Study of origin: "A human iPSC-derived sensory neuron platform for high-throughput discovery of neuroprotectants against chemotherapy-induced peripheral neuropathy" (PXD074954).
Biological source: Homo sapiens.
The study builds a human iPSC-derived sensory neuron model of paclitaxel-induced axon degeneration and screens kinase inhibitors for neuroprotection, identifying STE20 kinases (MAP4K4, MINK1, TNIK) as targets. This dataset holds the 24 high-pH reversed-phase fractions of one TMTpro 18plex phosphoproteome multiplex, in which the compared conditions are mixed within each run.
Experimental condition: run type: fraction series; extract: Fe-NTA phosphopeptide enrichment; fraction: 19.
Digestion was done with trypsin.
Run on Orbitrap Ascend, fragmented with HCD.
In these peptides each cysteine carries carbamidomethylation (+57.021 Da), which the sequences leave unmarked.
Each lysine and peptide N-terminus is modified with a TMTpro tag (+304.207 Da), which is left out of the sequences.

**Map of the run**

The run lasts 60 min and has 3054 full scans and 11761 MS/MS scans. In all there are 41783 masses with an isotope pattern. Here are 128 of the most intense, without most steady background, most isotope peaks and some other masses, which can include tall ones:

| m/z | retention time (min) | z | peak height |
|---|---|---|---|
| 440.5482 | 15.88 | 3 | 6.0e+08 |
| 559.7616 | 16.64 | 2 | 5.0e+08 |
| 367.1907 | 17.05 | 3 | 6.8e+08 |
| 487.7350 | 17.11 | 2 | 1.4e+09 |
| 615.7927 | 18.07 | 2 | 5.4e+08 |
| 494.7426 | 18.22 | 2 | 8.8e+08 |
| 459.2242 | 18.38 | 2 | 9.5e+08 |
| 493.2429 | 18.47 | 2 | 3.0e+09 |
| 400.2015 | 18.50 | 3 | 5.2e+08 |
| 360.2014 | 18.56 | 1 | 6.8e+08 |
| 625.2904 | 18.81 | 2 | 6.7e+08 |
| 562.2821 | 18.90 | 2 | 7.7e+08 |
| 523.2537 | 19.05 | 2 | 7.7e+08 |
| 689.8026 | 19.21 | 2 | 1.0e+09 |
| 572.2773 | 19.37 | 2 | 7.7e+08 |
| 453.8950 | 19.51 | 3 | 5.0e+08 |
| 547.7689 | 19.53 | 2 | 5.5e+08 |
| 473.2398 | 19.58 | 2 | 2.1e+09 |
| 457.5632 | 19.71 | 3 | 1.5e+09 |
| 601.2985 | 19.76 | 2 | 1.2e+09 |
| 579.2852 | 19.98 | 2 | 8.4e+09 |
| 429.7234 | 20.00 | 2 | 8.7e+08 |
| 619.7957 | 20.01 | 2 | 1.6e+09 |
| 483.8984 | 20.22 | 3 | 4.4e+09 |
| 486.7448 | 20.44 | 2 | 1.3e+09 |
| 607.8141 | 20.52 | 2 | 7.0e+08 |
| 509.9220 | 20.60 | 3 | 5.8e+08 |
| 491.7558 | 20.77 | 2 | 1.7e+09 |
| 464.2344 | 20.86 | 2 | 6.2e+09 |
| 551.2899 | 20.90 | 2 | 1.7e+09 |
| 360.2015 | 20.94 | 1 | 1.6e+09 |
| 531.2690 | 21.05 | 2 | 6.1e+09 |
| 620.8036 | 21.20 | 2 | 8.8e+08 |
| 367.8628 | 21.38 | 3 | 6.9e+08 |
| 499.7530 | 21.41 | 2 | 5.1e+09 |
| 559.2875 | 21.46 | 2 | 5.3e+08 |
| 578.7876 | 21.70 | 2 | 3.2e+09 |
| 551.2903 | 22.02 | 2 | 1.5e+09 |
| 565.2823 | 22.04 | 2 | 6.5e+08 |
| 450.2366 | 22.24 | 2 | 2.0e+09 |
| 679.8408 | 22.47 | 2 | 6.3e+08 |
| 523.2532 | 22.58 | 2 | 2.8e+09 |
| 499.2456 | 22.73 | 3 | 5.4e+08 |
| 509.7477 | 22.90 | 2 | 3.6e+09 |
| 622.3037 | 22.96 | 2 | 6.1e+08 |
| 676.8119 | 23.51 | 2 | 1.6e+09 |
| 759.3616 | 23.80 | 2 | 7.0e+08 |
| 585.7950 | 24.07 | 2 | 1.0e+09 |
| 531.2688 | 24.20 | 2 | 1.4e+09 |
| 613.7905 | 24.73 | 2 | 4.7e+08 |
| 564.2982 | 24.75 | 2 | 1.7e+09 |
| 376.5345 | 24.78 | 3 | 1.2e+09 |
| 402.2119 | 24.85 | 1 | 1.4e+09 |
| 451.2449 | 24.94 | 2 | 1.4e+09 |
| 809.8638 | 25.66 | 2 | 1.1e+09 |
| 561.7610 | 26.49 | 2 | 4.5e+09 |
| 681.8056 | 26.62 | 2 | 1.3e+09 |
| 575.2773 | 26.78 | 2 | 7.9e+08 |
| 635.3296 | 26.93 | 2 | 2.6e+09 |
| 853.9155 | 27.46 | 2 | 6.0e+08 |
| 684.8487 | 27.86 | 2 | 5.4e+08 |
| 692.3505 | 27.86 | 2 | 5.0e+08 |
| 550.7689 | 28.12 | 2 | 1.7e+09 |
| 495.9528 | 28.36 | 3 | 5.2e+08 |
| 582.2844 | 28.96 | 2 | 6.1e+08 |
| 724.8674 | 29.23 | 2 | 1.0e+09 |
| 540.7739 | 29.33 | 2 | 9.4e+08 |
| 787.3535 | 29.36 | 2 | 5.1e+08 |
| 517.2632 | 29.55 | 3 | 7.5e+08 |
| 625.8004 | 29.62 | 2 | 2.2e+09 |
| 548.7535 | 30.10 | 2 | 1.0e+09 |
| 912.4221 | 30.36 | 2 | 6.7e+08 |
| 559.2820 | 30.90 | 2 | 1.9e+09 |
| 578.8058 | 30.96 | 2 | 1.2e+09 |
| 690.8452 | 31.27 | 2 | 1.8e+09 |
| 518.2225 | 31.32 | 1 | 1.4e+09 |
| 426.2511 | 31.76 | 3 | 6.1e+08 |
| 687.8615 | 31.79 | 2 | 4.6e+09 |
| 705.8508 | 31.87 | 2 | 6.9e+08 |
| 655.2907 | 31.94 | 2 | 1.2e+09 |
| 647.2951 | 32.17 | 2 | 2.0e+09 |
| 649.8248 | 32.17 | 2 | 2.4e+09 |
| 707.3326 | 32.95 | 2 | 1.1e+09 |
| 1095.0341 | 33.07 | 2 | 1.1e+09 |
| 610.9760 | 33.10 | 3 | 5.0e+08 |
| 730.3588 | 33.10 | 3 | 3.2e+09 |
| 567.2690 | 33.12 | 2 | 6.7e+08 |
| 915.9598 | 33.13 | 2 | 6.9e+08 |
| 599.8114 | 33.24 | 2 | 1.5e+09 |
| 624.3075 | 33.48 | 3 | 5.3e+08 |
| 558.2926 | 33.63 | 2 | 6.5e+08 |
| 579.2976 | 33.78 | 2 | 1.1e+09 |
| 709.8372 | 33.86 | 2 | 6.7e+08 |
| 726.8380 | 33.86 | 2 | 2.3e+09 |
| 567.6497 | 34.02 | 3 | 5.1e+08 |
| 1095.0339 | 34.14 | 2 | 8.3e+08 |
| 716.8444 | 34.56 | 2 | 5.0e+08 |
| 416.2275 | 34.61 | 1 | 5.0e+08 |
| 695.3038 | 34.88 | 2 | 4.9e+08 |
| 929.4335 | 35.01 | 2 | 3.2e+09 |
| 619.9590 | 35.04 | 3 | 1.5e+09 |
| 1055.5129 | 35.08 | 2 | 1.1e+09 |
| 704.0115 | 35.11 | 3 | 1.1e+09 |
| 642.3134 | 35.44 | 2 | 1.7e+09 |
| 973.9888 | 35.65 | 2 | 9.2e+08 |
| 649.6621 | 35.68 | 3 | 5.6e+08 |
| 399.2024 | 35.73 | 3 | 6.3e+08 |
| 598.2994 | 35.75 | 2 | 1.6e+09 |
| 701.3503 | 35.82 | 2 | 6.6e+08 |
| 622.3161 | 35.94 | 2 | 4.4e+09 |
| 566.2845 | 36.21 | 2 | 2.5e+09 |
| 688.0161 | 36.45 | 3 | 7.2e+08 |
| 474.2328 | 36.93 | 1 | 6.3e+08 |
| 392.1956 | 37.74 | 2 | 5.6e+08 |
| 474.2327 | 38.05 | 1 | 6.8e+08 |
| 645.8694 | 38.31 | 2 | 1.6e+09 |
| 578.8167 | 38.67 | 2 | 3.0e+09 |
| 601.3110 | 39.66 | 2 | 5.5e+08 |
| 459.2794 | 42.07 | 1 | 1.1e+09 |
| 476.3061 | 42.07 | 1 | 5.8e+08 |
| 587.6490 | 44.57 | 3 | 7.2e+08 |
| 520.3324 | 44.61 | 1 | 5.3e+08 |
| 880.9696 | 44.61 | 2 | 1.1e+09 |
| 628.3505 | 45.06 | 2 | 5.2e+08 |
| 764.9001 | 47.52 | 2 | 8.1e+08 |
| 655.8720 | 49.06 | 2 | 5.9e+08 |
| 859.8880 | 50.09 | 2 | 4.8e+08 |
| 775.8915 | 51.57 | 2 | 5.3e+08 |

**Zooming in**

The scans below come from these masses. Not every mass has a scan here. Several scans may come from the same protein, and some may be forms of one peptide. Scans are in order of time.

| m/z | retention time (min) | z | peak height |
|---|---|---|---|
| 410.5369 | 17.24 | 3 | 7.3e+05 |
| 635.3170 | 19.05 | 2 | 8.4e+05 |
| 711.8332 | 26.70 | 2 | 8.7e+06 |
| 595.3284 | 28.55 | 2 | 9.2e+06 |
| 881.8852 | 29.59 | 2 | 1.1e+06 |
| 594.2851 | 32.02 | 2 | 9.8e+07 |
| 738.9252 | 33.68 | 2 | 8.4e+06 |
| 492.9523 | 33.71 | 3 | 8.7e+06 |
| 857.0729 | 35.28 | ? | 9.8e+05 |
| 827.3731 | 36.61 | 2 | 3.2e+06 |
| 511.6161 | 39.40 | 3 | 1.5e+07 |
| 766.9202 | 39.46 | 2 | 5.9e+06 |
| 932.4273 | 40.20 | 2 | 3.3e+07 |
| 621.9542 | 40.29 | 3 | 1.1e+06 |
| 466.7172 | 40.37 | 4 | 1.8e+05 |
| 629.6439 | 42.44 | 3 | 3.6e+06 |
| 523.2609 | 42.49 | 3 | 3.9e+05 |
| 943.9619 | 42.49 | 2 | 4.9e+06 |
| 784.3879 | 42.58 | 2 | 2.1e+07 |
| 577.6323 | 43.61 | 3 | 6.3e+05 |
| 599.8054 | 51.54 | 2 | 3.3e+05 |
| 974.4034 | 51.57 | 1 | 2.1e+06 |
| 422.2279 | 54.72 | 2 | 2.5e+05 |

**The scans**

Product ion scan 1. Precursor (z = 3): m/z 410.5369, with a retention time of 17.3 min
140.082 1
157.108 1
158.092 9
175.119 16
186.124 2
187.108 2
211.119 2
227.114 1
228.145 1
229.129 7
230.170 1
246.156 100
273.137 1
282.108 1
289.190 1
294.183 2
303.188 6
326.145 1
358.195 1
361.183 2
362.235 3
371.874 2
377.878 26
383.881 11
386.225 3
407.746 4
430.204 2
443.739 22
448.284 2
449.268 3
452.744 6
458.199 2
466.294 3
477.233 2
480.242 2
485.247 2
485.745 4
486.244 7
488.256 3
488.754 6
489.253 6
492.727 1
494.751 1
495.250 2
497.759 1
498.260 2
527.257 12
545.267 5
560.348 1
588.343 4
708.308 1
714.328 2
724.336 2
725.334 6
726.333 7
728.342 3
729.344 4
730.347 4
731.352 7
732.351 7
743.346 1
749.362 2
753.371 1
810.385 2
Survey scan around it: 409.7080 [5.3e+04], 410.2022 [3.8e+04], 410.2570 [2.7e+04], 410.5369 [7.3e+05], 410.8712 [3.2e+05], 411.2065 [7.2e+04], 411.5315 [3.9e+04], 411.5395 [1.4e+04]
Top hit: GSRPS[+79.9663]DAR
ID confidence: 90%
Other candidates: GS[+79.9663]RPSDAR (prob. 5%)
The site of the modification is ambiguous.
Explained peaks for the leading candidate:
140.082 1 unassigned
157.108 1 y1-H2O
158.092 9 y1-NH3
175.119 16 y1
186.124 2 unassigned
187.108 2 unassigned
211.119 2 unassigned
227.114 1 unassigned
228.145 1 y2-H2O
229.129 7 y2-NH3
230.170 1 unassigned
246.156 100 y2
273.137 1 unassigned
282.108 1 unassigned
289.190 1 unassigned
294.183 2 b3-H2O++
303.188 6 b3++
326.145 1 unassigned
358.195 1 unassigned
361.183 2 y3
362.235 3 b1
371.874 2 unassigned
377.878 26 p-H3PO4+++
383.881 11 unassigned
386.225 3 b5-H3PO4++
407.746 4 unassigned
430.204 2 y4-H3PO4
443.739 22 b6-H3PO4++
448.284 2 unassigned
449.268 3 b2
452.744 6 unassigned
458.199 2 unassigned
466.294 3 unassigned
477.233 2 unassigned
480.242 2 unassigned
485.247 2 unassigned
485.745 4 unassigned
486.244 7 unassigned
488.256 3 unassigned
488.754 6 unassigned
489.253 6 unassigned
492.727 1 b6++
494.751 1 unassigned
495.250 2 unassigned
497.759 1 unassigned
498.260 2 unassigned
527.257 12 y5-H3PO4
545.267 5 unassigned
560.348 1 unassigned
588.343 4 b3-NH3
708.308 1 unassigned
714.328 2 unassigned
724.336 2 unassigned
725.334 6 unassigned
726.333 7 unassigned
728.342 3 unassigned
729.344 4 unassigned
730.347 4 unassigned
731.352 7 unassigned
732.351 7 unassigned
743.346 1 unassigned
749.362 2 unassigned
753.371 1 unassigned
810.385 2 unassigned

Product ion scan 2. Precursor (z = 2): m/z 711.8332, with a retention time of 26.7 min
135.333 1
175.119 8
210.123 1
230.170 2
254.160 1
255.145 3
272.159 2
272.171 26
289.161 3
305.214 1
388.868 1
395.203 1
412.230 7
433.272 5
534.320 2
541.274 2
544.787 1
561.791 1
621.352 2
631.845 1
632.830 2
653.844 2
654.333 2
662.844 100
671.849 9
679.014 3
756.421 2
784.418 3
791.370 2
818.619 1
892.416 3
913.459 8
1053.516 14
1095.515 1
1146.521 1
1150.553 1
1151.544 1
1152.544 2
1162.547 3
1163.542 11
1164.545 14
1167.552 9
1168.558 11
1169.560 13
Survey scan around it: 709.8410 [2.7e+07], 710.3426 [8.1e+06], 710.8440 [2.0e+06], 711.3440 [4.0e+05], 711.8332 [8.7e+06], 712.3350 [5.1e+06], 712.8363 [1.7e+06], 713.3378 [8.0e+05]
Top hit: QTSYEAS[+79.9663]PR
ID confidence: 99%
Explained peaks:
135.333 1 unassigned
175.119 8 y1
210.123 1 unassigned
230.170 2 unassigned
254.160 1 y2-H2O
255.145 3 y2-NH3
272.159 2 unassigned
272.171 26 y2
289.161 3 unassigned
305.214 1 cleaved tag
388.868 1 unassigned
395.203 1 unassigned
412.230 7 y4-H3PO4
433.272 5 b1
534.320 2 b2
541.274 2 y5-H3PO4
544.787 1 unassigned
561.791 1 unassigned
621.352 2 b3
631.845 1 unassigned
632.830 2 unassigned
653.844 2 unassigned
654.333 2 unassigned
662.844 100 p-H3PO4++
671.849 9 unassigned
679.014 3 unassigned
756.421 2 a4
784.418 3 b4
791.370 2 y7-H3PO4
818.619 1 unassigned
892.416 3 y8-H3PO4
913.459 8 b5
1053.516 14 b7-H3PO4
1095.515 1 unassigned
1146.521 1 unassigned
1150.553 1 unassigned
1151.544 1 unassigned
1152.544 2 unassigned
1162.547 3 unassigned
1163.542 11 unassigned
1164.545 14 unassigned
1167.552 9 unassigned
1168.558 11 unassigned
1169.560 13 unassigned

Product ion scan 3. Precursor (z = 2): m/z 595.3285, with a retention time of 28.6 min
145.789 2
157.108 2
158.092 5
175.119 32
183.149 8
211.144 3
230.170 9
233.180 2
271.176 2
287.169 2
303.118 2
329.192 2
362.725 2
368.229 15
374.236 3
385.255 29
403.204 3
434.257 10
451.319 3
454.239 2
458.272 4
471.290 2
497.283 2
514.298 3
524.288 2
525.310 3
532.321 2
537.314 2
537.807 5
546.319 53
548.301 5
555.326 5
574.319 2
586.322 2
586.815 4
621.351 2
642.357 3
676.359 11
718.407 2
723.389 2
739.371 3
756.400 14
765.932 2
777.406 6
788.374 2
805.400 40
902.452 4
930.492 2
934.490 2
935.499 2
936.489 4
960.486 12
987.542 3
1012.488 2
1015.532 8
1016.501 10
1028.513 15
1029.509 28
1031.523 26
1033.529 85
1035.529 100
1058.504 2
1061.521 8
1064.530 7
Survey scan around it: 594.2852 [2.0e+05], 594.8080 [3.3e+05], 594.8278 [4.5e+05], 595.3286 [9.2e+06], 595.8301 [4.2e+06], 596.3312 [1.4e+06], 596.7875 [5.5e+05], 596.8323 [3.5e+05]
Top hit: ENQEPLR
ID confidence: 99%
Explained peaks:
145.789 2 unassigned
157.108 2 y1-H2O
158.092 5 y1-NH3
175.119 32 y1
183.149 8 unassigned
211.144 3 unassigned
230.170 9 unassigned
233.180 2 unassigned
271.176 2 y2-NH3
287.169 2 unassigned
303.118 2 unassigned
329.192 2 unassigned
362.725 2 unassigned
368.229 15 y3-NH3
374.236 3 unassigned
385.255 29 y3
403.204 3 unassigned
434.257 10 b1
451.319 3 unassigned
454.239 2 unassigned
458.272 4 unassigned
471.290 2 unassigned
497.283 2 unassigned
514.298 3 y4
524.288 2 unassigned
525.310 3 unassigned
532.321 2 unassigned
537.314 2 unassigned
537.807 5 unassigned
546.319 53 unassigned
548.301 5 b2
555.326 5 unassigned
574.319 2 unassigned
586.322 2 p-H2O++
586.815 4 p-NH3++
621.351 2 unassigned
642.357 3 y5
676.359 11 b3
718.407 2 unassigned
723.389 2 unassigned
739.371 3 y6-NH3
756.400 14 y6
765.932 2 unassigned
777.406 6 a4
788.374 2 b4-NH3
805.400 40 b4
902.452 4 b5
930.492 2 unassigned
934.490 2 unassigned
935.499 2 unassigned
936.489 4 unassigned
960.486 12 unassigned
987.542 3 a6
1012.488 2 unassigned
1015.532 8 b6
1016.501 10 unassigned
1028.513 15 unassigned
1029.509 28 unassigned
1031.523 26 unassigned
1033.529 85 unassigned
1035.529 100 unassigned
1058.504 2 unassigned
1061.521 8 unassigned
1064.530 7 unassigned

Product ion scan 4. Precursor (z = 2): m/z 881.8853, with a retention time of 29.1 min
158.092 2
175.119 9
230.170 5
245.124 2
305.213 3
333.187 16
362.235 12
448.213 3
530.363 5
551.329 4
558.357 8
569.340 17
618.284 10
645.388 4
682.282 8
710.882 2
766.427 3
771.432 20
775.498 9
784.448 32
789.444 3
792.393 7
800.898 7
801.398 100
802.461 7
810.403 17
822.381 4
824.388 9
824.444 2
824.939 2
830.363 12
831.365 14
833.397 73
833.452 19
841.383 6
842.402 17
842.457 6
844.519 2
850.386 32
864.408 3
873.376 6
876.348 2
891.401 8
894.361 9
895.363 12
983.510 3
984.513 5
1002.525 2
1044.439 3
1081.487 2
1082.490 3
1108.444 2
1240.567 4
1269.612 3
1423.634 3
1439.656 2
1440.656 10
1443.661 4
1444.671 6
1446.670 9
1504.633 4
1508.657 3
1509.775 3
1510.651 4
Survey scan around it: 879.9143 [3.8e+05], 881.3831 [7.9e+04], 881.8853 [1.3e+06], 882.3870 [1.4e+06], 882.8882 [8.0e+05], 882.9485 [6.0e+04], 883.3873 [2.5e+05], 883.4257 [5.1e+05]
Top hit: GPVSGSPDS[+79.9663]M[+15.9949]N[+0.9840]ASR
ID confidence: 55%
Explained peaks:
158.092 2 y1-NH3
175.119 9 y1
230.170 5 unassigned
245.124 2 y2-NH3
305.213 3 cleaved tag
333.187 16 y3
362.235 12 b1
448.213 3 y4
530.363 5 a3
551.329 4 unassigned
558.357 8 b3
569.340 17 unassigned
618.284 10 unassigned
645.388 4 b4
682.282 8 unassigned
710.882 2 unassigned
766.427 3 unassigned
771.432 20 b6-H2O
775.498 9 unassigned
784.448 32 unassigned
789.444 3 b6
792.393 7 unassigned
800.898 7 unassigned
801.398 100 unassigned
802.461 7 unassigned
810.403 17 unassigned
822.381 4 unassigned
824.388 9 unassigned
824.444 2 unassigned
824.939 2 unassigned
830.363 12 unassigned
831.365 14 unassigned
833.397 73 unassigned
833.452 19 unassigned
841.383 6 unassigned
842.402 17 unassigned
842.457 6 unassigned
844.519 2 unassigned
850.386 32 unassigned
864.408 3 unassigned
873.376 6 p-NH3++
876.348 2 y8-H3PO4
891.401 8 unassigned
894.361 9 unassigned
895.363 12 unassigned
983.510 3 b8-H2O
984.513 5 unassigned
1002.525 2 unassigned
1044.439 3 unassigned
1081.487 2 unassigned
1082.490 3 unassigned
1108.444 2 unassigned
1240.567 4 unassigned
1269.612 3 unassigned
1423.634 3 unassigned
1439.656 2 unassigned
1440.656 10 unassigned
1443.661 4 unassigned
1444.671 6 unassigned
1446.670 9 unassigned
1504.633 4 unassigned
1508.657 3 unassigned
1509.775 3 unassigned
1510.651 4 unassigned

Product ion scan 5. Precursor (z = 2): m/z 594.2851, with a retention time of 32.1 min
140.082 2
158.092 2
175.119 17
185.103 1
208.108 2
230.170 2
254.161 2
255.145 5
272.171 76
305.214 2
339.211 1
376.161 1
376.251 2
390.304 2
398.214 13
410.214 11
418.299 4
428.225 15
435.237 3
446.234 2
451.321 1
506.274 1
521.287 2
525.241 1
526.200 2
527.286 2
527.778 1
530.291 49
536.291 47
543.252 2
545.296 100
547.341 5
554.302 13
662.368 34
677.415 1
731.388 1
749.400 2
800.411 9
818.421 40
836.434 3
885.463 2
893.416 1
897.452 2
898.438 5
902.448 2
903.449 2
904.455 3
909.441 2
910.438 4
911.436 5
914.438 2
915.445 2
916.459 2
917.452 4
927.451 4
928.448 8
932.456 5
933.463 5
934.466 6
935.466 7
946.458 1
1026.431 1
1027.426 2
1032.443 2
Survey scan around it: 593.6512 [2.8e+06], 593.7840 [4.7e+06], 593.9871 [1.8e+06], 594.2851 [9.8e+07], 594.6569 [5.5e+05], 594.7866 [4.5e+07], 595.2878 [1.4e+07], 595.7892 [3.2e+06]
Top hit: LEDSS[+79.9663]PR
ID confidence: 99%
Explained peaks:
140.082 2 unassigned
158.092 2 y1-NH3
175.119 17 y1
185.103 1 unassigned
208.108 2 unassigned
230.170 2 unassigned
254.161 2 y2-H2O
255.145 5 y2-NH3
272.171 76 y2
305.214 2 cleaved tag
339.211 1 unassigned
376.161 1 unassigned
376.251 2 unassigned
390.304 2 a1
398.214 13 unassigned
410.214 11 unassigned
418.299 4 b1
428.225 15 y4-H3PO4
435.237 3 unassigned
446.234 2 unassigned
451.321 1 unassigned
506.274 1 unassigned
521.287 2 unassigned
525.241 1 unassigned
526.200 2 y4
527.286 2 unassigned
527.778 1 unassigned
530.291 49 unassigned
536.291 47 unassigned
543.252 2 y5-H3PO4
545.296 100 p-H3PO4++
547.341 5 b2
554.302 13 unassigned
662.368 34 b3
677.415 1 unassigned
731.388 1 b4-H2O
749.400 2 b4
800.411 9 unassigned
818.421 40 b5-H3PO4
836.434 3 unassigned
885.463 2 unassigned
893.416 1 unassigned
897.452 2 unassigned
898.438 5 unassigned
902.448 2 unassigned
903.449 2 unassigned
904.455 3 unassigned
909.441 2 unassigned
910.438 4 unassigned
911.436 5 unassigned
914.438 2 unassigned
915.445 2 unassigned
916.459 2 unassigned
917.452 4 unassigned
927.451 4 unassigned
928.448 8 unassigned
932.456 5 unassigned
933.463 5 unassigned
934.466 6 unassigned
935.466 7 unassigned
946.458 1 unassigned
1026.431 1 unassigned
1027.426 2 unassigned
1032.443 2 unassigned

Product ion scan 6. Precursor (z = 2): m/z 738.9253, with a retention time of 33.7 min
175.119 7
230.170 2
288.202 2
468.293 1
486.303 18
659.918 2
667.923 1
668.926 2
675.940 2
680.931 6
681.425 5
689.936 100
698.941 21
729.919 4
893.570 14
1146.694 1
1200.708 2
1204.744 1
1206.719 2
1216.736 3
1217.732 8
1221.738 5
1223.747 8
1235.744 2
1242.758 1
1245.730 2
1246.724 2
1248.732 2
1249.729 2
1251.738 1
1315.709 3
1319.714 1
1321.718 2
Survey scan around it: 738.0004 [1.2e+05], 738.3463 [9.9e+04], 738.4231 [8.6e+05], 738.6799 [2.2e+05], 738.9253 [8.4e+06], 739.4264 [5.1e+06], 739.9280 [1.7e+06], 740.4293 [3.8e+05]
Top hit: SKS[+79.9663]PTLR
ID confidence: 90%
Explained peaks:
175.119 7 y1
230.170 2 unassigned
288.202 2 y2
468.293 1 y4-H2O
486.303 18 y4
659.918 2 unassigned
667.923 1 unassigned
668.926 2 unassigned
675.940 2 unassigned
680.931 6 unassigned
681.425 5 unassigned
689.936 100 p-H3PO4++
698.941 21 unassigned
729.919 4 p-H2O++
893.570 14 b3-H3PO4
1146.694 1 unassigned
1200.708 2 unassigned
1204.744 1 b6-H3PO4
1206.719 2 unassigned
1216.736 3 unassigned
1217.732 8 unassigned
1221.738 5 unassigned
1223.747 8 unassigned
1235.744 2 unassigned
1242.758 1 unassigned
1245.730 2 unassigned
1246.724 2 unassigned
1248.732 2 unassigned
1249.729 2 unassigned
1251.738 1 unassigned
1315.709 3 unassigned
1319.714 1 unassigned
1321.718 2 unassigned

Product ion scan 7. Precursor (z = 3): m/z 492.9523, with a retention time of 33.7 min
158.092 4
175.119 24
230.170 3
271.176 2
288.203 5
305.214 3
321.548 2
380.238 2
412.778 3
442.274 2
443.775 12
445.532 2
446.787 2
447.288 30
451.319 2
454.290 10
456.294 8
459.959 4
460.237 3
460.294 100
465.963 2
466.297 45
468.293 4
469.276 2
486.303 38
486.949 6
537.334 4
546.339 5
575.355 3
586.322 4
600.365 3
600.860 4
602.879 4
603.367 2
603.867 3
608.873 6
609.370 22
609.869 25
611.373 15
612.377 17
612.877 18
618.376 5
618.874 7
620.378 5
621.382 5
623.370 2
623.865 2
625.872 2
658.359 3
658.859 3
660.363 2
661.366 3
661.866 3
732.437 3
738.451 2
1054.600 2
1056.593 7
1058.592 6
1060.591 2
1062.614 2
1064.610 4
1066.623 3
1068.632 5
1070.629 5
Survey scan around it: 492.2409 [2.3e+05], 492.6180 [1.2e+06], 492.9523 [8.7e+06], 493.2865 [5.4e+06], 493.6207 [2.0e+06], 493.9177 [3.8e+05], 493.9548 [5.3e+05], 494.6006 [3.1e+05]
The same neutral mass as scan 6, at another charge and at about the same time. Shared peaks include that scan's y1, y2 and y4.
Top hit: SKS[+79.9663]PTLR
ID confidence: 95%
Explained peaks:
158.092 4 y1-NH3
175.119 24 y1
230.170 3 unassigned
271.176 2 y2-NH3
288.203 5 y2
305.214 3 cleaved tag
321.548 2 unassigned
380.238 2 unassigned
412.778 3 b2++
442.274 2 unassigned
443.775 12 unassigned
445.532 2 unassigned
446.787 2 unassigned
447.288 30 b3-H3PO4++
451.319 2 unassigned
454.290 10 unassigned
456.294 8 unassigned
459.959 4 unassigned
460.237 3 unassigned
460.294 100 p-H3PO4+++
465.963 2 unassigned
466.297 45 unassigned
468.293 4 y4-H2O
469.276 2 y4-NH3
486.303 38 y4
486.949 6 p-H2O+++
537.334 4 unassigned
546.339 5 b5-H3PO4++
575.355 3 unassigned
586.322 4 b5-H2O++
600.365 3 unassigned
600.860 4 unassigned
602.879 4 b6-H3PO4++
603.367 2 unassigned
603.867 3 unassigned
608.873 6 unassigned
609.370 22 unassigned
609.869 25 unassigned
611.373 15 unassigned
612.377 17 unassigned
612.877 18 unassigned
618.376 5 unassigned
618.874 7 unassigned
620.378 5 unassigned
621.382 5 unassigned
623.370 2 unassigned
623.865 2 unassigned
625.872 2 unassigned
658.359 3 unassigned
658.859 3 unassigned
660.363 2 unassigned
661.366 3 unassigned
661.866 3 unassigned
732.437 3 unassigned
738.451 2 unassigned
1054.600 2 unassigned
1056.593 7 unassigned
1058.592 6 unassigned
1060.591 2 unassigned
1062.614 2 unassigned
1064.610 4 unassigned
1066.623 3 unassigned
1068.632 5 unassigned
1070.629 5 unassigned

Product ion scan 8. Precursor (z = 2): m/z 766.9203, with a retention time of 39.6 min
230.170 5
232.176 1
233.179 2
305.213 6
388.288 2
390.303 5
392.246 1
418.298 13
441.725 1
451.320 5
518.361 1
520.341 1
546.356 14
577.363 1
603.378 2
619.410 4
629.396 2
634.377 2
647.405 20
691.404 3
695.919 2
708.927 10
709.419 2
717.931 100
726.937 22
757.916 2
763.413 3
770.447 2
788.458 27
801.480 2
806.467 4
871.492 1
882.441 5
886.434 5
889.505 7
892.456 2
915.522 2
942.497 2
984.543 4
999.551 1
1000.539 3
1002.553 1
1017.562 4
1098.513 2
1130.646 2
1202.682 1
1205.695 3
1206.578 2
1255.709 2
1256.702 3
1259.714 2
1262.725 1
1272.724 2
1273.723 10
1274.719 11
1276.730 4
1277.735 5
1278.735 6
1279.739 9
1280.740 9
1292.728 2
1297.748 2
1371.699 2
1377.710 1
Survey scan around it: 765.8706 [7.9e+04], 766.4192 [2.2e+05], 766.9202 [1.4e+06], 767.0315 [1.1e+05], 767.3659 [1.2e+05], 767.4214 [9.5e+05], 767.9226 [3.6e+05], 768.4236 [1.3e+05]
Top hit: LQTPGGGS[+79.9663]K
ID confidence: 99%
Explained peaks:
230.170 5 unassigned
232.176 1 unassigned
233.179 2 unassigned
305.213 6 cleaved tag
388.288 2 unassigned
390.303 5 a1
392.246 1 unassigned
418.298 13 b1
441.725 1 unassigned
451.320 5 y1
518.361 1 a2
520.341 1 y2-H3PO4
546.356 14 b2
577.363 1 y3-H3PO4
603.378 2 unassigned
619.410 4 a3
629.396 2 b3-H2O
634.377 2 unassigned
647.405 20 b3
691.404 3 y5-H3PO4
695.919 2 unassigned
708.927 10 unassigned
709.419 2 unassigned
717.931 100 p-H3PO4++
726.937 22 unassigned
757.916 2 p-H2O++
763.413 3 unassigned
770.447 2 unassigned
788.458 27 y6-H3PO4
801.480 2 b5
806.467 4 unassigned
871.492 1 unassigned
882.441 5 unassigned
886.434 5 y6
889.505 7 y7-H3PO4
892.456 2 unassigned
915.522 2 b7
942.497 2 unassigned
984.543 4 b8-H3PO4
999.551 1 unassigned
1000.539 3 unassigned
1002.553 1 unassigned
1017.562 4 y8-H3PO4
1098.513 2 y8-NH3
1130.646 2 unassigned
1202.682 1 unassigned
1205.695 3 unassigned
1206.578 2 unassigned
1255.709 2 unassigned
1256.702 3 unassigned
1259.714 2 unassigned
1262.725 1 unassigned
1272.724 2 unassigned
1273.723 10 unassigned
1274.719 11 unassigned
1276.730 4 unassigned
1277.735 5 unassigned
1278.735 6 unassigned
1279.739 9 unassigned
1280.740 9 unassigned
1292.728 2 unassigned
1297.748 2 unassigned
1371.699 2 unassigned
1377.710 1 unassigned

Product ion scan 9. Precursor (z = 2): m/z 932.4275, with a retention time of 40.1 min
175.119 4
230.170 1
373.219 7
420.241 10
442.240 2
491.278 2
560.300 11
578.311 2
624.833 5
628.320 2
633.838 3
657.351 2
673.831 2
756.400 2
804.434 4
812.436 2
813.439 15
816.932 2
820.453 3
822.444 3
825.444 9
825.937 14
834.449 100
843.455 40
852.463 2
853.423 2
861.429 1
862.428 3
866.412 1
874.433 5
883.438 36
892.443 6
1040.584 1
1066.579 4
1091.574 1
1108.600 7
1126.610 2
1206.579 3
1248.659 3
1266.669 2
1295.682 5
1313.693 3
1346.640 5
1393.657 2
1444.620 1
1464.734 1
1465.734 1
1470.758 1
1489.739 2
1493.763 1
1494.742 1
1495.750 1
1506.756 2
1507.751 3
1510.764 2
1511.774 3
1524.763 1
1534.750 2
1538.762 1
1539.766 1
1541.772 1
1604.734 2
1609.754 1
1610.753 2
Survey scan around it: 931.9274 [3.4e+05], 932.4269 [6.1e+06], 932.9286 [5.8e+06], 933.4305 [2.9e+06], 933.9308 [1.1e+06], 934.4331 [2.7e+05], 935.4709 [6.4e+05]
Top hit: DAS[+79.9663]PINRWS[+79.9663]PTR
ID confidence: 90%
Other candidates: DAS[+79.9663]PINRWSPT[+79.9663]R (prob. 5%)
The site of the modification is ambiguous.
Explained peaks for the leading candidate:
175.119 4 y1
230.170 1 unassigned
373.219 7 y3
420.241 10 b1
442.240 2 y4-H3PO4
491.278 2 b2
560.300 11 b3-H3PO4
578.311 2 unassigned
624.833 5 unassigned
628.320 2 y5-H3PO4
633.838 3 unassigned
657.351 2 b4-H3PO4
673.831 2 unassigned
756.400 2 unassigned
804.434 4 unassigned
812.436 2 unassigned
813.439 15 unassigned
816.932 2 unassigned
820.453 3 unassigned
822.444 3 unassigned
825.444 9 unassigned
825.937 14 unassigned
834.449 100 unassigned
843.455 40 unassigned
852.463 2 unassigned
853.423 2 unassigned
861.429 1 unassigned
862.428 3 unassigned
866.412 1 unassigned
874.433 5 unassigned
883.438 36 p-H3PO4++
892.443 6 unassigned
1040.584 1 b7-H3PO4
1066.579 4 unassigned
1091.574 1 unassigned
1108.600 7 y9-H3PO4
1126.610 2 unassigned
1206.579 3 y9
1248.659 3 unassigned
1266.669 2 unassigned
1295.682 5 unassigned
1313.693 3 unassigned
1346.640 5 y11-H3PO4
1393.657 2 b9-H3PO4
1444.620 1 y11
1464.734 1 unassigned
1465.734 1 unassigned
1470.758 1 unassigned
1489.739 2 unassigned
1493.763 1 unassigned
1494.742 1 unassigned
1495.750 1 unassigned
1506.756 2 unassigned
1507.751 3 unassigned
1510.764 2 unassigned
1511.774 3 unassigned
1524.763 1 unassigned
1534.750 2 unassigned
1538.762 1 unassigned
1539.766 1 unassigned
1541.772 1 unassigned
1604.734 2 unassigned
1609.754 1 unassigned
1610.753 2 unassigned

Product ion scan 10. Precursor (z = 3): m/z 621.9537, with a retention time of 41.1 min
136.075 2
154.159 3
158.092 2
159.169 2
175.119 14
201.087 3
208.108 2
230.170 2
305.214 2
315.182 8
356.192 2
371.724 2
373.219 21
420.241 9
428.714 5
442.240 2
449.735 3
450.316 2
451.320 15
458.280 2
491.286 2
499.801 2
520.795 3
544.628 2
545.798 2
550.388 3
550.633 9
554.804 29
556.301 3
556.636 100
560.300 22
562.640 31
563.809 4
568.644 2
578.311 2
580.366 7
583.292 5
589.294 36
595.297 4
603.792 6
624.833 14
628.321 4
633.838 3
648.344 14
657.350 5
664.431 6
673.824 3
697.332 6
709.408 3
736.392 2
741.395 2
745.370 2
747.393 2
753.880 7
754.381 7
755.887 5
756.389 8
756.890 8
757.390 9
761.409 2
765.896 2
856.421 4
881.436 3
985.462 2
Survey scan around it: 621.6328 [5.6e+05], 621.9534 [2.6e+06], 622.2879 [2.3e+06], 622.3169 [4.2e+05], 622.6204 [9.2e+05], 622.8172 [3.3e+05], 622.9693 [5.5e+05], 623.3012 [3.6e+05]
The same neutral mass as scan 9, at another charge. Recurring here: that scan's b1, y1 and y3.
Top hit: DAS[+79.9663]PINRWS[+79.9663]PTR
ID confidence: 99%
Explained peaks:
136.075 2 unassigned
154.159 3 unassigned
158.092 2 y1-NH3
159.169 2 unassigned
175.119 14 y1
201.087 3 unassigned
208.108 2 unassigned
230.170 2 unassigned
305.214 2 cleaved tag
315.182 8 unassigned
356.192 2 y3-NH3
371.724 2 unassigned
373.219 21 y3
420.241 9 b1
428.714 5 unassigned
442.240 2 y4-H3PO4
449.735 3 y7-H3PO4++
450.316 2 unassigned
451.320 15 unassigned
458.280 2 unassigned
491.286 2 unassigned
499.801 2 unassigned
520.795 3 b7-H3PO4++
544.628 2 unassigned
545.798 2 unassigned
550.388 3 unassigned
550.633 9 unassigned
554.804 29 y9-H3PO4++
556.301 3 unassigned
556.636 100 unassigned
560.300 22 b3-H3PO4
562.640 31 unassigned
563.809 4 unassigned
568.644 2 unassigned
578.311 2 unassigned
580.366 7 unassigned
583.292 5 unassigned
589.294 36 p-H3PO4+++
595.297 4 unassigned
603.792 6 y9++
624.833 14 unassigned
628.321 4 y5-H3PO4
633.838 3 unassigned
648.344 14 unassigned
657.350 5 b4-H3PO4
664.431 6 unassigned
673.824 3 y11-H3PO4++
697.332 6 b9-H3PO4++
709.408 3 unassigned
736.392 2 unassigned
741.395 2 unassigned
745.370 2 unassigned
747.393 2 unassigned
753.880 7 unassigned
754.381 7 unassigned
755.887 5 unassigned
756.389 8 unassigned
756.890 8 unassigned
757.390 9 unassigned
761.409 2 unassigned
765.896 2 unassigned
856.421 4 unassigned
881.436 3 unassigned
985.462 2 unassigned

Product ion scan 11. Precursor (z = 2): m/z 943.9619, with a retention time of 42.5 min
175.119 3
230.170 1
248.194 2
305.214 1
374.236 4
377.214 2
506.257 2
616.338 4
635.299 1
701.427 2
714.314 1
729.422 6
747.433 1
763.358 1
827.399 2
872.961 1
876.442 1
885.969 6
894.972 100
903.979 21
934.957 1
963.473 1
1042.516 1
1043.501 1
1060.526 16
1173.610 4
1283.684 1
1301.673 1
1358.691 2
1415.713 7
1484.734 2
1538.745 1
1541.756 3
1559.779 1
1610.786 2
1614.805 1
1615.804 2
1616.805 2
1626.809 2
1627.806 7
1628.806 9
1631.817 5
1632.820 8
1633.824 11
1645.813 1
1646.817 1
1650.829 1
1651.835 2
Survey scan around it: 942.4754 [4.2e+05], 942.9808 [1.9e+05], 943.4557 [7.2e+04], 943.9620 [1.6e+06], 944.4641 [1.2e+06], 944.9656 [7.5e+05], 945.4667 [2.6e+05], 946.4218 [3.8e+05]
Top hit: S[+79.9663]GGQLPSLQEETTR
ID confidence: 99%
Explained peaks:
175.119 3 y1
230.170 1 unassigned
248.194 2 unassigned
305.214 1 cleaved tag
374.236 4 unassigned
377.214 2 y3
506.257 2 y4
616.338 4 b4-H3PO4
635.299 1 y5
701.427 2 unassigned
714.314 1 b4
729.422 6 b5-H3PO4
747.433 1 unassigned
763.358 1 y6
827.399 2 b5
872.961 1 unassigned
876.442 1 y7
885.969 6 unassigned
894.972 100 p-H3PO4++
903.979 21 unassigned
934.957 1 p-H2O++
963.473 1 y8
1042.516 1 y9-H2O
1043.501 1 y9-NH3
1060.526 16 y9
1173.610 4 y10
1283.684 1 b10-H3PO4
1301.673 1 y11
1358.691 2 y12
1415.713 7 y13
1484.734 2 unassigned
1538.745 1 unassigned
1541.756 3 unassigned
1559.779 1 unassigned
1610.786 2 unassigned
1614.805 1 unassigned
1615.804 2 unassigned
1616.805 2 unassigned
1626.809 2 unassigned
1627.806 7 unassigned
1628.806 9 unassigned
1631.817 5 unassigned
1632.820 8 unassigned
1633.824 11 unassigned
1645.813 1 unassigned
1646.817 1 unassigned
1650.829 1 unassigned
1651.835 2 unassigned

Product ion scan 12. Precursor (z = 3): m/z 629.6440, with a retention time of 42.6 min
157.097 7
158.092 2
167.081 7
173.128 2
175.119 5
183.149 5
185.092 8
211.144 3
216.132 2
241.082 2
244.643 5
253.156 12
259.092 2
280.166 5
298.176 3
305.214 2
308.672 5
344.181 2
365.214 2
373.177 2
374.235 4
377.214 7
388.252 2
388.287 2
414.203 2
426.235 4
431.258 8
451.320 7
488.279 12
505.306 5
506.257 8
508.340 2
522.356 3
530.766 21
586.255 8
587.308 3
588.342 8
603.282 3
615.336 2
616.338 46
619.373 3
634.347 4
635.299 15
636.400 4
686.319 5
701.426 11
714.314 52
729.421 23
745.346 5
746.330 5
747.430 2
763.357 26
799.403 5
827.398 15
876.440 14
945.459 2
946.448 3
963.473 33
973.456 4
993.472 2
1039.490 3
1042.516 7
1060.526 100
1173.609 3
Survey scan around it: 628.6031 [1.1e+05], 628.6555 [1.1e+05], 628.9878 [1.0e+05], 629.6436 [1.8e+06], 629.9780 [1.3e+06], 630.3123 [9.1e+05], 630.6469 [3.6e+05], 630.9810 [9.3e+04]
The same neutral mass as scan 11, at another charge and at about the same time. Recurring here: that scan's y3, y4, y5, y6, y7, y8, y9 and y10.
Top hit: S[+79.9663]GGQLPSLQEETTR
ID confidence: 99%
Explained peaks:
157.097 7 int(PS-CO)
158.092 2 y1-NH3
167.081 7 int(PS-H2O)
173.128 2 unassigned
175.119 5 y1
183.149 5 int(LP-CO)
185.092 8 int(PS)
211.144 3 int(LP)
216.132 2 unassigned
241.082 2 int(EE-H2O)
244.643 5 unassigned
253.156 12 unassigned
259.092 2 int(EE)
280.166 5 int(LPS-H2O)
298.176 3 int(LPS)
305.214 2 cleaved tag
308.672 5 unassigned
344.181 2 unassigned
365.214 2 unassigned
373.177 2 y6-H2O++
374.235 4 unassigned
377.214 7 y3
388.252 2 unassigned
388.287 2 unassigned
414.203 2 unassigned
426.235 4 int(QLPS)
431.258 8 b2-H3PO4
451.320 7 unassigned
488.279 12 b3-H3PO4
505.306 5 unassigned
506.257 8 y4
508.340 2 unassigned
522.356 3 unassigned
530.766 21 y9++
586.255 8 b3
587.308 3 y10++
588.342 8 unassigned
603.282 3 unassigned
615.336 2 unassigned
616.338 46 b4-H3PO4
619.373 3 unassigned
634.347 4 unassigned
635.299 15 y5
636.400 4 unassigned
686.319 5 a4
701.426 11 unassigned
714.314 52 b4
729.421 23 b5-H3PO4
745.346 5 y6-H2O
746.330 5 y6-NH3
747.430 2 unassigned
763.357 26 y6
799.403 5 a5
827.398 15 b5
876.440 14 y7
945.459 2 y8-H2O
946.448 3 y8-NH3
963.473 33 y8
973.456 4 unassigned
993.472 2 b7-H2O
1039.490 3 unassigned
1042.516 7 y9-H2O
1060.526 100 y9
1173.609 3 y10

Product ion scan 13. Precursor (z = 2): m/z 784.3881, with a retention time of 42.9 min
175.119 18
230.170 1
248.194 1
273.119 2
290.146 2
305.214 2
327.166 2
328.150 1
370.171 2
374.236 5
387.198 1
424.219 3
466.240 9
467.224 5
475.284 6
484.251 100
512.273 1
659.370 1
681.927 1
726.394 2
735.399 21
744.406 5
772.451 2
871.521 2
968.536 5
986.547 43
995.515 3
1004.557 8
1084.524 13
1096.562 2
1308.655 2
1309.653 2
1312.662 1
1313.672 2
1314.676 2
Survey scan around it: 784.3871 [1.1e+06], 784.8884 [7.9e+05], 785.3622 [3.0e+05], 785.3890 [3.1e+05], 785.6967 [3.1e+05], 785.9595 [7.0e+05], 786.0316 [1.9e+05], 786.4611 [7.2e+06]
Top hit: S[+79.9663]TPSLVDPPDR
ID confidence: 98%
Explained peaks:
175.119 18 y1
230.170 1 unassigned
248.194 1 unassigned
273.119 2 y2-NH3
290.146 2 y2
305.214 2 cleaved tag
327.166 2 unassigned
328.150 1 unassigned
370.171 2 y3-NH3
374.236 5 unassigned
387.198 1 y3
424.219 3 unassigned
466.240 9 y4-H2O
467.224 5 y4-NH3
475.284 6 b2-H3PO4
484.251 100 y4
512.273 1 int(PSLVD)
659.370 1 b4-H3PO4
681.927 1 unassigned
726.394 2 unassigned
735.399 21 p-H3PO4++
744.406 5 unassigned
772.451 2 b5-H3PO4
871.521 2 b6-H3PO4
968.536 5 unassigned
986.547 43 b7-H3PO4
995.515 3 y9
1004.557 8 unassigned
1084.524 13 b7
1096.562 2 y10
1308.655 2 unassigned
1309.653 2 unassigned
1312.662 1 unassigned
1313.672 2 unassigned
1314.676 2 unassigned

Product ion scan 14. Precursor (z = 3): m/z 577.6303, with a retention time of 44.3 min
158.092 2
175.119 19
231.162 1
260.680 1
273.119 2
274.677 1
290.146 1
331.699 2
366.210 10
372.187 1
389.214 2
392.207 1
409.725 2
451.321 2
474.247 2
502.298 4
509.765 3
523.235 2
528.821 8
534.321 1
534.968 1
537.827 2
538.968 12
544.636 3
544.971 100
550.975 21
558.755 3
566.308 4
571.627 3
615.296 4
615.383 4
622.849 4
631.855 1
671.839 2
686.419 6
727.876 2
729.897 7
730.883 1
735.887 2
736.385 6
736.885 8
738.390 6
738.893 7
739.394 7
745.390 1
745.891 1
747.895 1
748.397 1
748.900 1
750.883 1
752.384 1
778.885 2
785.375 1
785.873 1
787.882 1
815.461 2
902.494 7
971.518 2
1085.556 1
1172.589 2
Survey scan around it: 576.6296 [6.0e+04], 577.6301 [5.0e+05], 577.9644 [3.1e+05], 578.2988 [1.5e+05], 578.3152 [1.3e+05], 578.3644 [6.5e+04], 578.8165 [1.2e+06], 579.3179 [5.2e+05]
Top hit: RSNS[+79.9663]SEALLVDR
ID confidence: 98%
Explained peaks:
158.092 2 y1-NH3
175.119 19 y1
231.162 1 b1++
260.680 1 unassigned
273.119 2 y2-NH3
274.677 1 b2++
290.146 1 y2
331.699 2 b3++
366.210 10 b4-H3PO4++
372.187 1 y3-NH3
389.214 2 y3
392.207 1 unassigned
409.725 2 b5-H3PO4++
451.321 2 unassigned
474.247 2 b6-H3PO4++
502.298 4 y4
509.765 3 b7-H3PO4++
523.235 2 b6++
528.821 8 unassigned
534.321 1 unassigned
534.968 1 unassigned
537.827 2 unassigned
538.968 12 unassigned
544.636 3 unassigned
544.971 100 p-H3PO4+++
550.975 21 unassigned
558.755 3 b7++
566.308 4 b8-H3PO4++
571.627 3 p-H2O+++
615.296 4 b8++
615.383 4 y5
622.849 4 b9-H3PO4++
631.855 1 unassigned
671.839 2 b9++
686.419 6 y6
727.876 2 unassigned
729.897 7 b11-H3PO4++
730.883 1 unassigned
735.887 2 unassigned
736.385 6 unassigned
736.885 8 unassigned
738.390 6 unassigned
738.893 7 unassigned
739.394 7 unassigned
745.390 1 unassigned
745.891 1 unassigned
747.895 1 unassigned
748.397 1 unassigned
748.900 1 unassigned
750.883 1 unassigned
752.384 1 unassigned
778.885 2 b11++
785.375 1 unassigned
785.873 1 unassigned
787.882 1 unassigned
815.461 2 y7
902.494 7 y8
971.518 2 y9-H3PO4
1085.556 1 y10-H3PO4
1172.589 2 y11-H3PO4

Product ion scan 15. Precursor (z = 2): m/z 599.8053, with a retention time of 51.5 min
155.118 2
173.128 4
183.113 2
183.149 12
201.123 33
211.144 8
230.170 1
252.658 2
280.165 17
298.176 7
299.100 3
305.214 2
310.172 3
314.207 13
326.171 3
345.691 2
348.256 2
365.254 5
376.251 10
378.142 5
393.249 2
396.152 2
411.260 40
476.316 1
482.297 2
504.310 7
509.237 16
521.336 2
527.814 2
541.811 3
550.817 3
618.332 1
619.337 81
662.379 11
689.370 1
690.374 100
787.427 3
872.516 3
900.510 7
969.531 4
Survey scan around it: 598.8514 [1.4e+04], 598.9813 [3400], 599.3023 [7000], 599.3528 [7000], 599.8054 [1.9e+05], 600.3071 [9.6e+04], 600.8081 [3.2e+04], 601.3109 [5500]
Top hit: AQDAPLS[+79.9663]L
ID confidence: 99%
Explained peaks:
155.118 2 unassigned
173.128 4 unassigned
183.113 2 unassigned
183.149 12 int(PL-CO)
201.123 33 y2-H3PO4
211.144 8 int(PL)
230.170 1 unassigned
252.658 2 unassigned
280.165 17 unassigned
298.176 7 unassigned
299.100 3 y2
305.214 2 cleaved tag
310.172 3 unassigned
314.207 13 y3-H3PO4
326.171 3 unassigned
345.691 2 unassigned
348.256 2 a1
365.254 5 unassigned
376.251 10 b1
378.142 5 int(PLS[+79.9663])
393.249 2 unassigned
396.152 2 unassigned
411.260 40 y4-H3PO4
476.316 1 a2
482.297 2 y5-H3PO4
504.310 7 b2
509.237 16 y4
521.336 2 unassigned
527.814 2 unassigned
541.811 3 unassigned
550.817 3 p-H3PO4++
618.332 1 unassigned
619.337 81 b3
662.379 11 a4
689.370 1 unassigned
690.374 100 b4
787.427 3 b5
872.516 3 a6
900.510 7 b6
969.531 4 b7-H3PO4

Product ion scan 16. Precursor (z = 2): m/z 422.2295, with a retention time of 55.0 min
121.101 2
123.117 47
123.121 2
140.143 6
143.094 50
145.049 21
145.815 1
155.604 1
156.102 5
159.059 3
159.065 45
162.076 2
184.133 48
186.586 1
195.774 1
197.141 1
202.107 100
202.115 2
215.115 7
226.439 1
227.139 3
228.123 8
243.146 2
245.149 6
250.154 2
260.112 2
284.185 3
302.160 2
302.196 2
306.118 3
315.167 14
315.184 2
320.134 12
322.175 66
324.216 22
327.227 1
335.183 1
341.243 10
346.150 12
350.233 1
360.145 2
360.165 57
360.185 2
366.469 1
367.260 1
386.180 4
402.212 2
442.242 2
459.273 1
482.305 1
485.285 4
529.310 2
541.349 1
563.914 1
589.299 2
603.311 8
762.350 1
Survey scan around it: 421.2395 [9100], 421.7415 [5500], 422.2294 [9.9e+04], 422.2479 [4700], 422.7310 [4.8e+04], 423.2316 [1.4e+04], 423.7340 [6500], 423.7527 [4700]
Top hit: unidentified

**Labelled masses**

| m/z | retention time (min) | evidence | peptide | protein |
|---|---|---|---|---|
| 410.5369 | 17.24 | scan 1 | GSRPS[+79.9663]DAR (site uncertain) | SAFB |
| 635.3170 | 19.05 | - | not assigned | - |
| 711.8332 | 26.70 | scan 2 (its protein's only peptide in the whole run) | QTSYEAS[+79.9663]PR | RNF169 (rests on one peptide) |
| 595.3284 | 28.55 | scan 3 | ENQEPLR | NES |
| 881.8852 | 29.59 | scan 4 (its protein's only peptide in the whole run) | GPVSGSPDS[+79.9663]M[+15.9949]N[+0.9840]ASR (uncertain) | IKBKB, if the peptide is right (rests on one peptide) |
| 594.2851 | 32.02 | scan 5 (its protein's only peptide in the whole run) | LEDSS[+79.9663]PR | TBC1D9 (rests on one peptide) |
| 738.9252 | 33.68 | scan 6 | SKS[+79.9663]PTLR | PRP4K |
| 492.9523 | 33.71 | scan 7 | SKS[+79.9663]PTLR | PRP4K |
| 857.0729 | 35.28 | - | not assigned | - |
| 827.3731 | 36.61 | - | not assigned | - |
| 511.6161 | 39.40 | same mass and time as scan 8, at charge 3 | LQTPGGGS[+79.9663]K | NES |
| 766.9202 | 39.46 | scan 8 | LQTPGGGS[+79.9663]K | NES |
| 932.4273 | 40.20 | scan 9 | DAS[+79.9663]PINRWS[+79.9663]PTR (site uncertain) | PRP4K |
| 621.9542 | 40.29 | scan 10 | DAS[+79.9663]PINRWS[+79.9663]PTR | PRP4K |
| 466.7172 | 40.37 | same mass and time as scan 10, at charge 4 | DAS[+79.9663]PINRWS[+79.9663]PTR | PRP4K |
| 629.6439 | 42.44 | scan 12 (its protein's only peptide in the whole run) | S[+79.9663]GGQLPSLQEETTR | FAM171A1 (rests on one peptide) |
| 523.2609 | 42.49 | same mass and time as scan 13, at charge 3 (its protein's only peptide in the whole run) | S[+79.9663]TPSLVDPPDR | AKAP6 (rests on one peptide) |
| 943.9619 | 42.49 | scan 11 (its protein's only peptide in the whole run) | S[+79.9663]GGQLPSLQEETTR | FAM171A1 (rests on one peptide) |
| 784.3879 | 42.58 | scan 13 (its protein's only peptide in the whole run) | S[+79.9663]TPSLVDPPDR | AKAP6 (rests on one peptide) |
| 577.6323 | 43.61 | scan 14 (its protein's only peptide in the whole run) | RSNS[+79.9663]SEALLVDR | CCDC120 (rests on one peptide) |
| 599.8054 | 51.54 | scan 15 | AQDAPLS[+79.9663]L | NES |
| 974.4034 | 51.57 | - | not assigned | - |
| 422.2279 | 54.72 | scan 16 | not assigned | - |

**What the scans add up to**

- Scans 3, 8 and 15: 3 peptides of Nestin (NES, P48681). These scans cover residues 313-321, 407-414 and 673-679 of its 1621 residues.
- Scans 6, 7, 9 and 10: 2 peptides of Serine/threonine-protein kinase PRP4 homolog (PRP4K, Q13523). These scans cover residues 239-245 and 429-440 of its 1007 residues.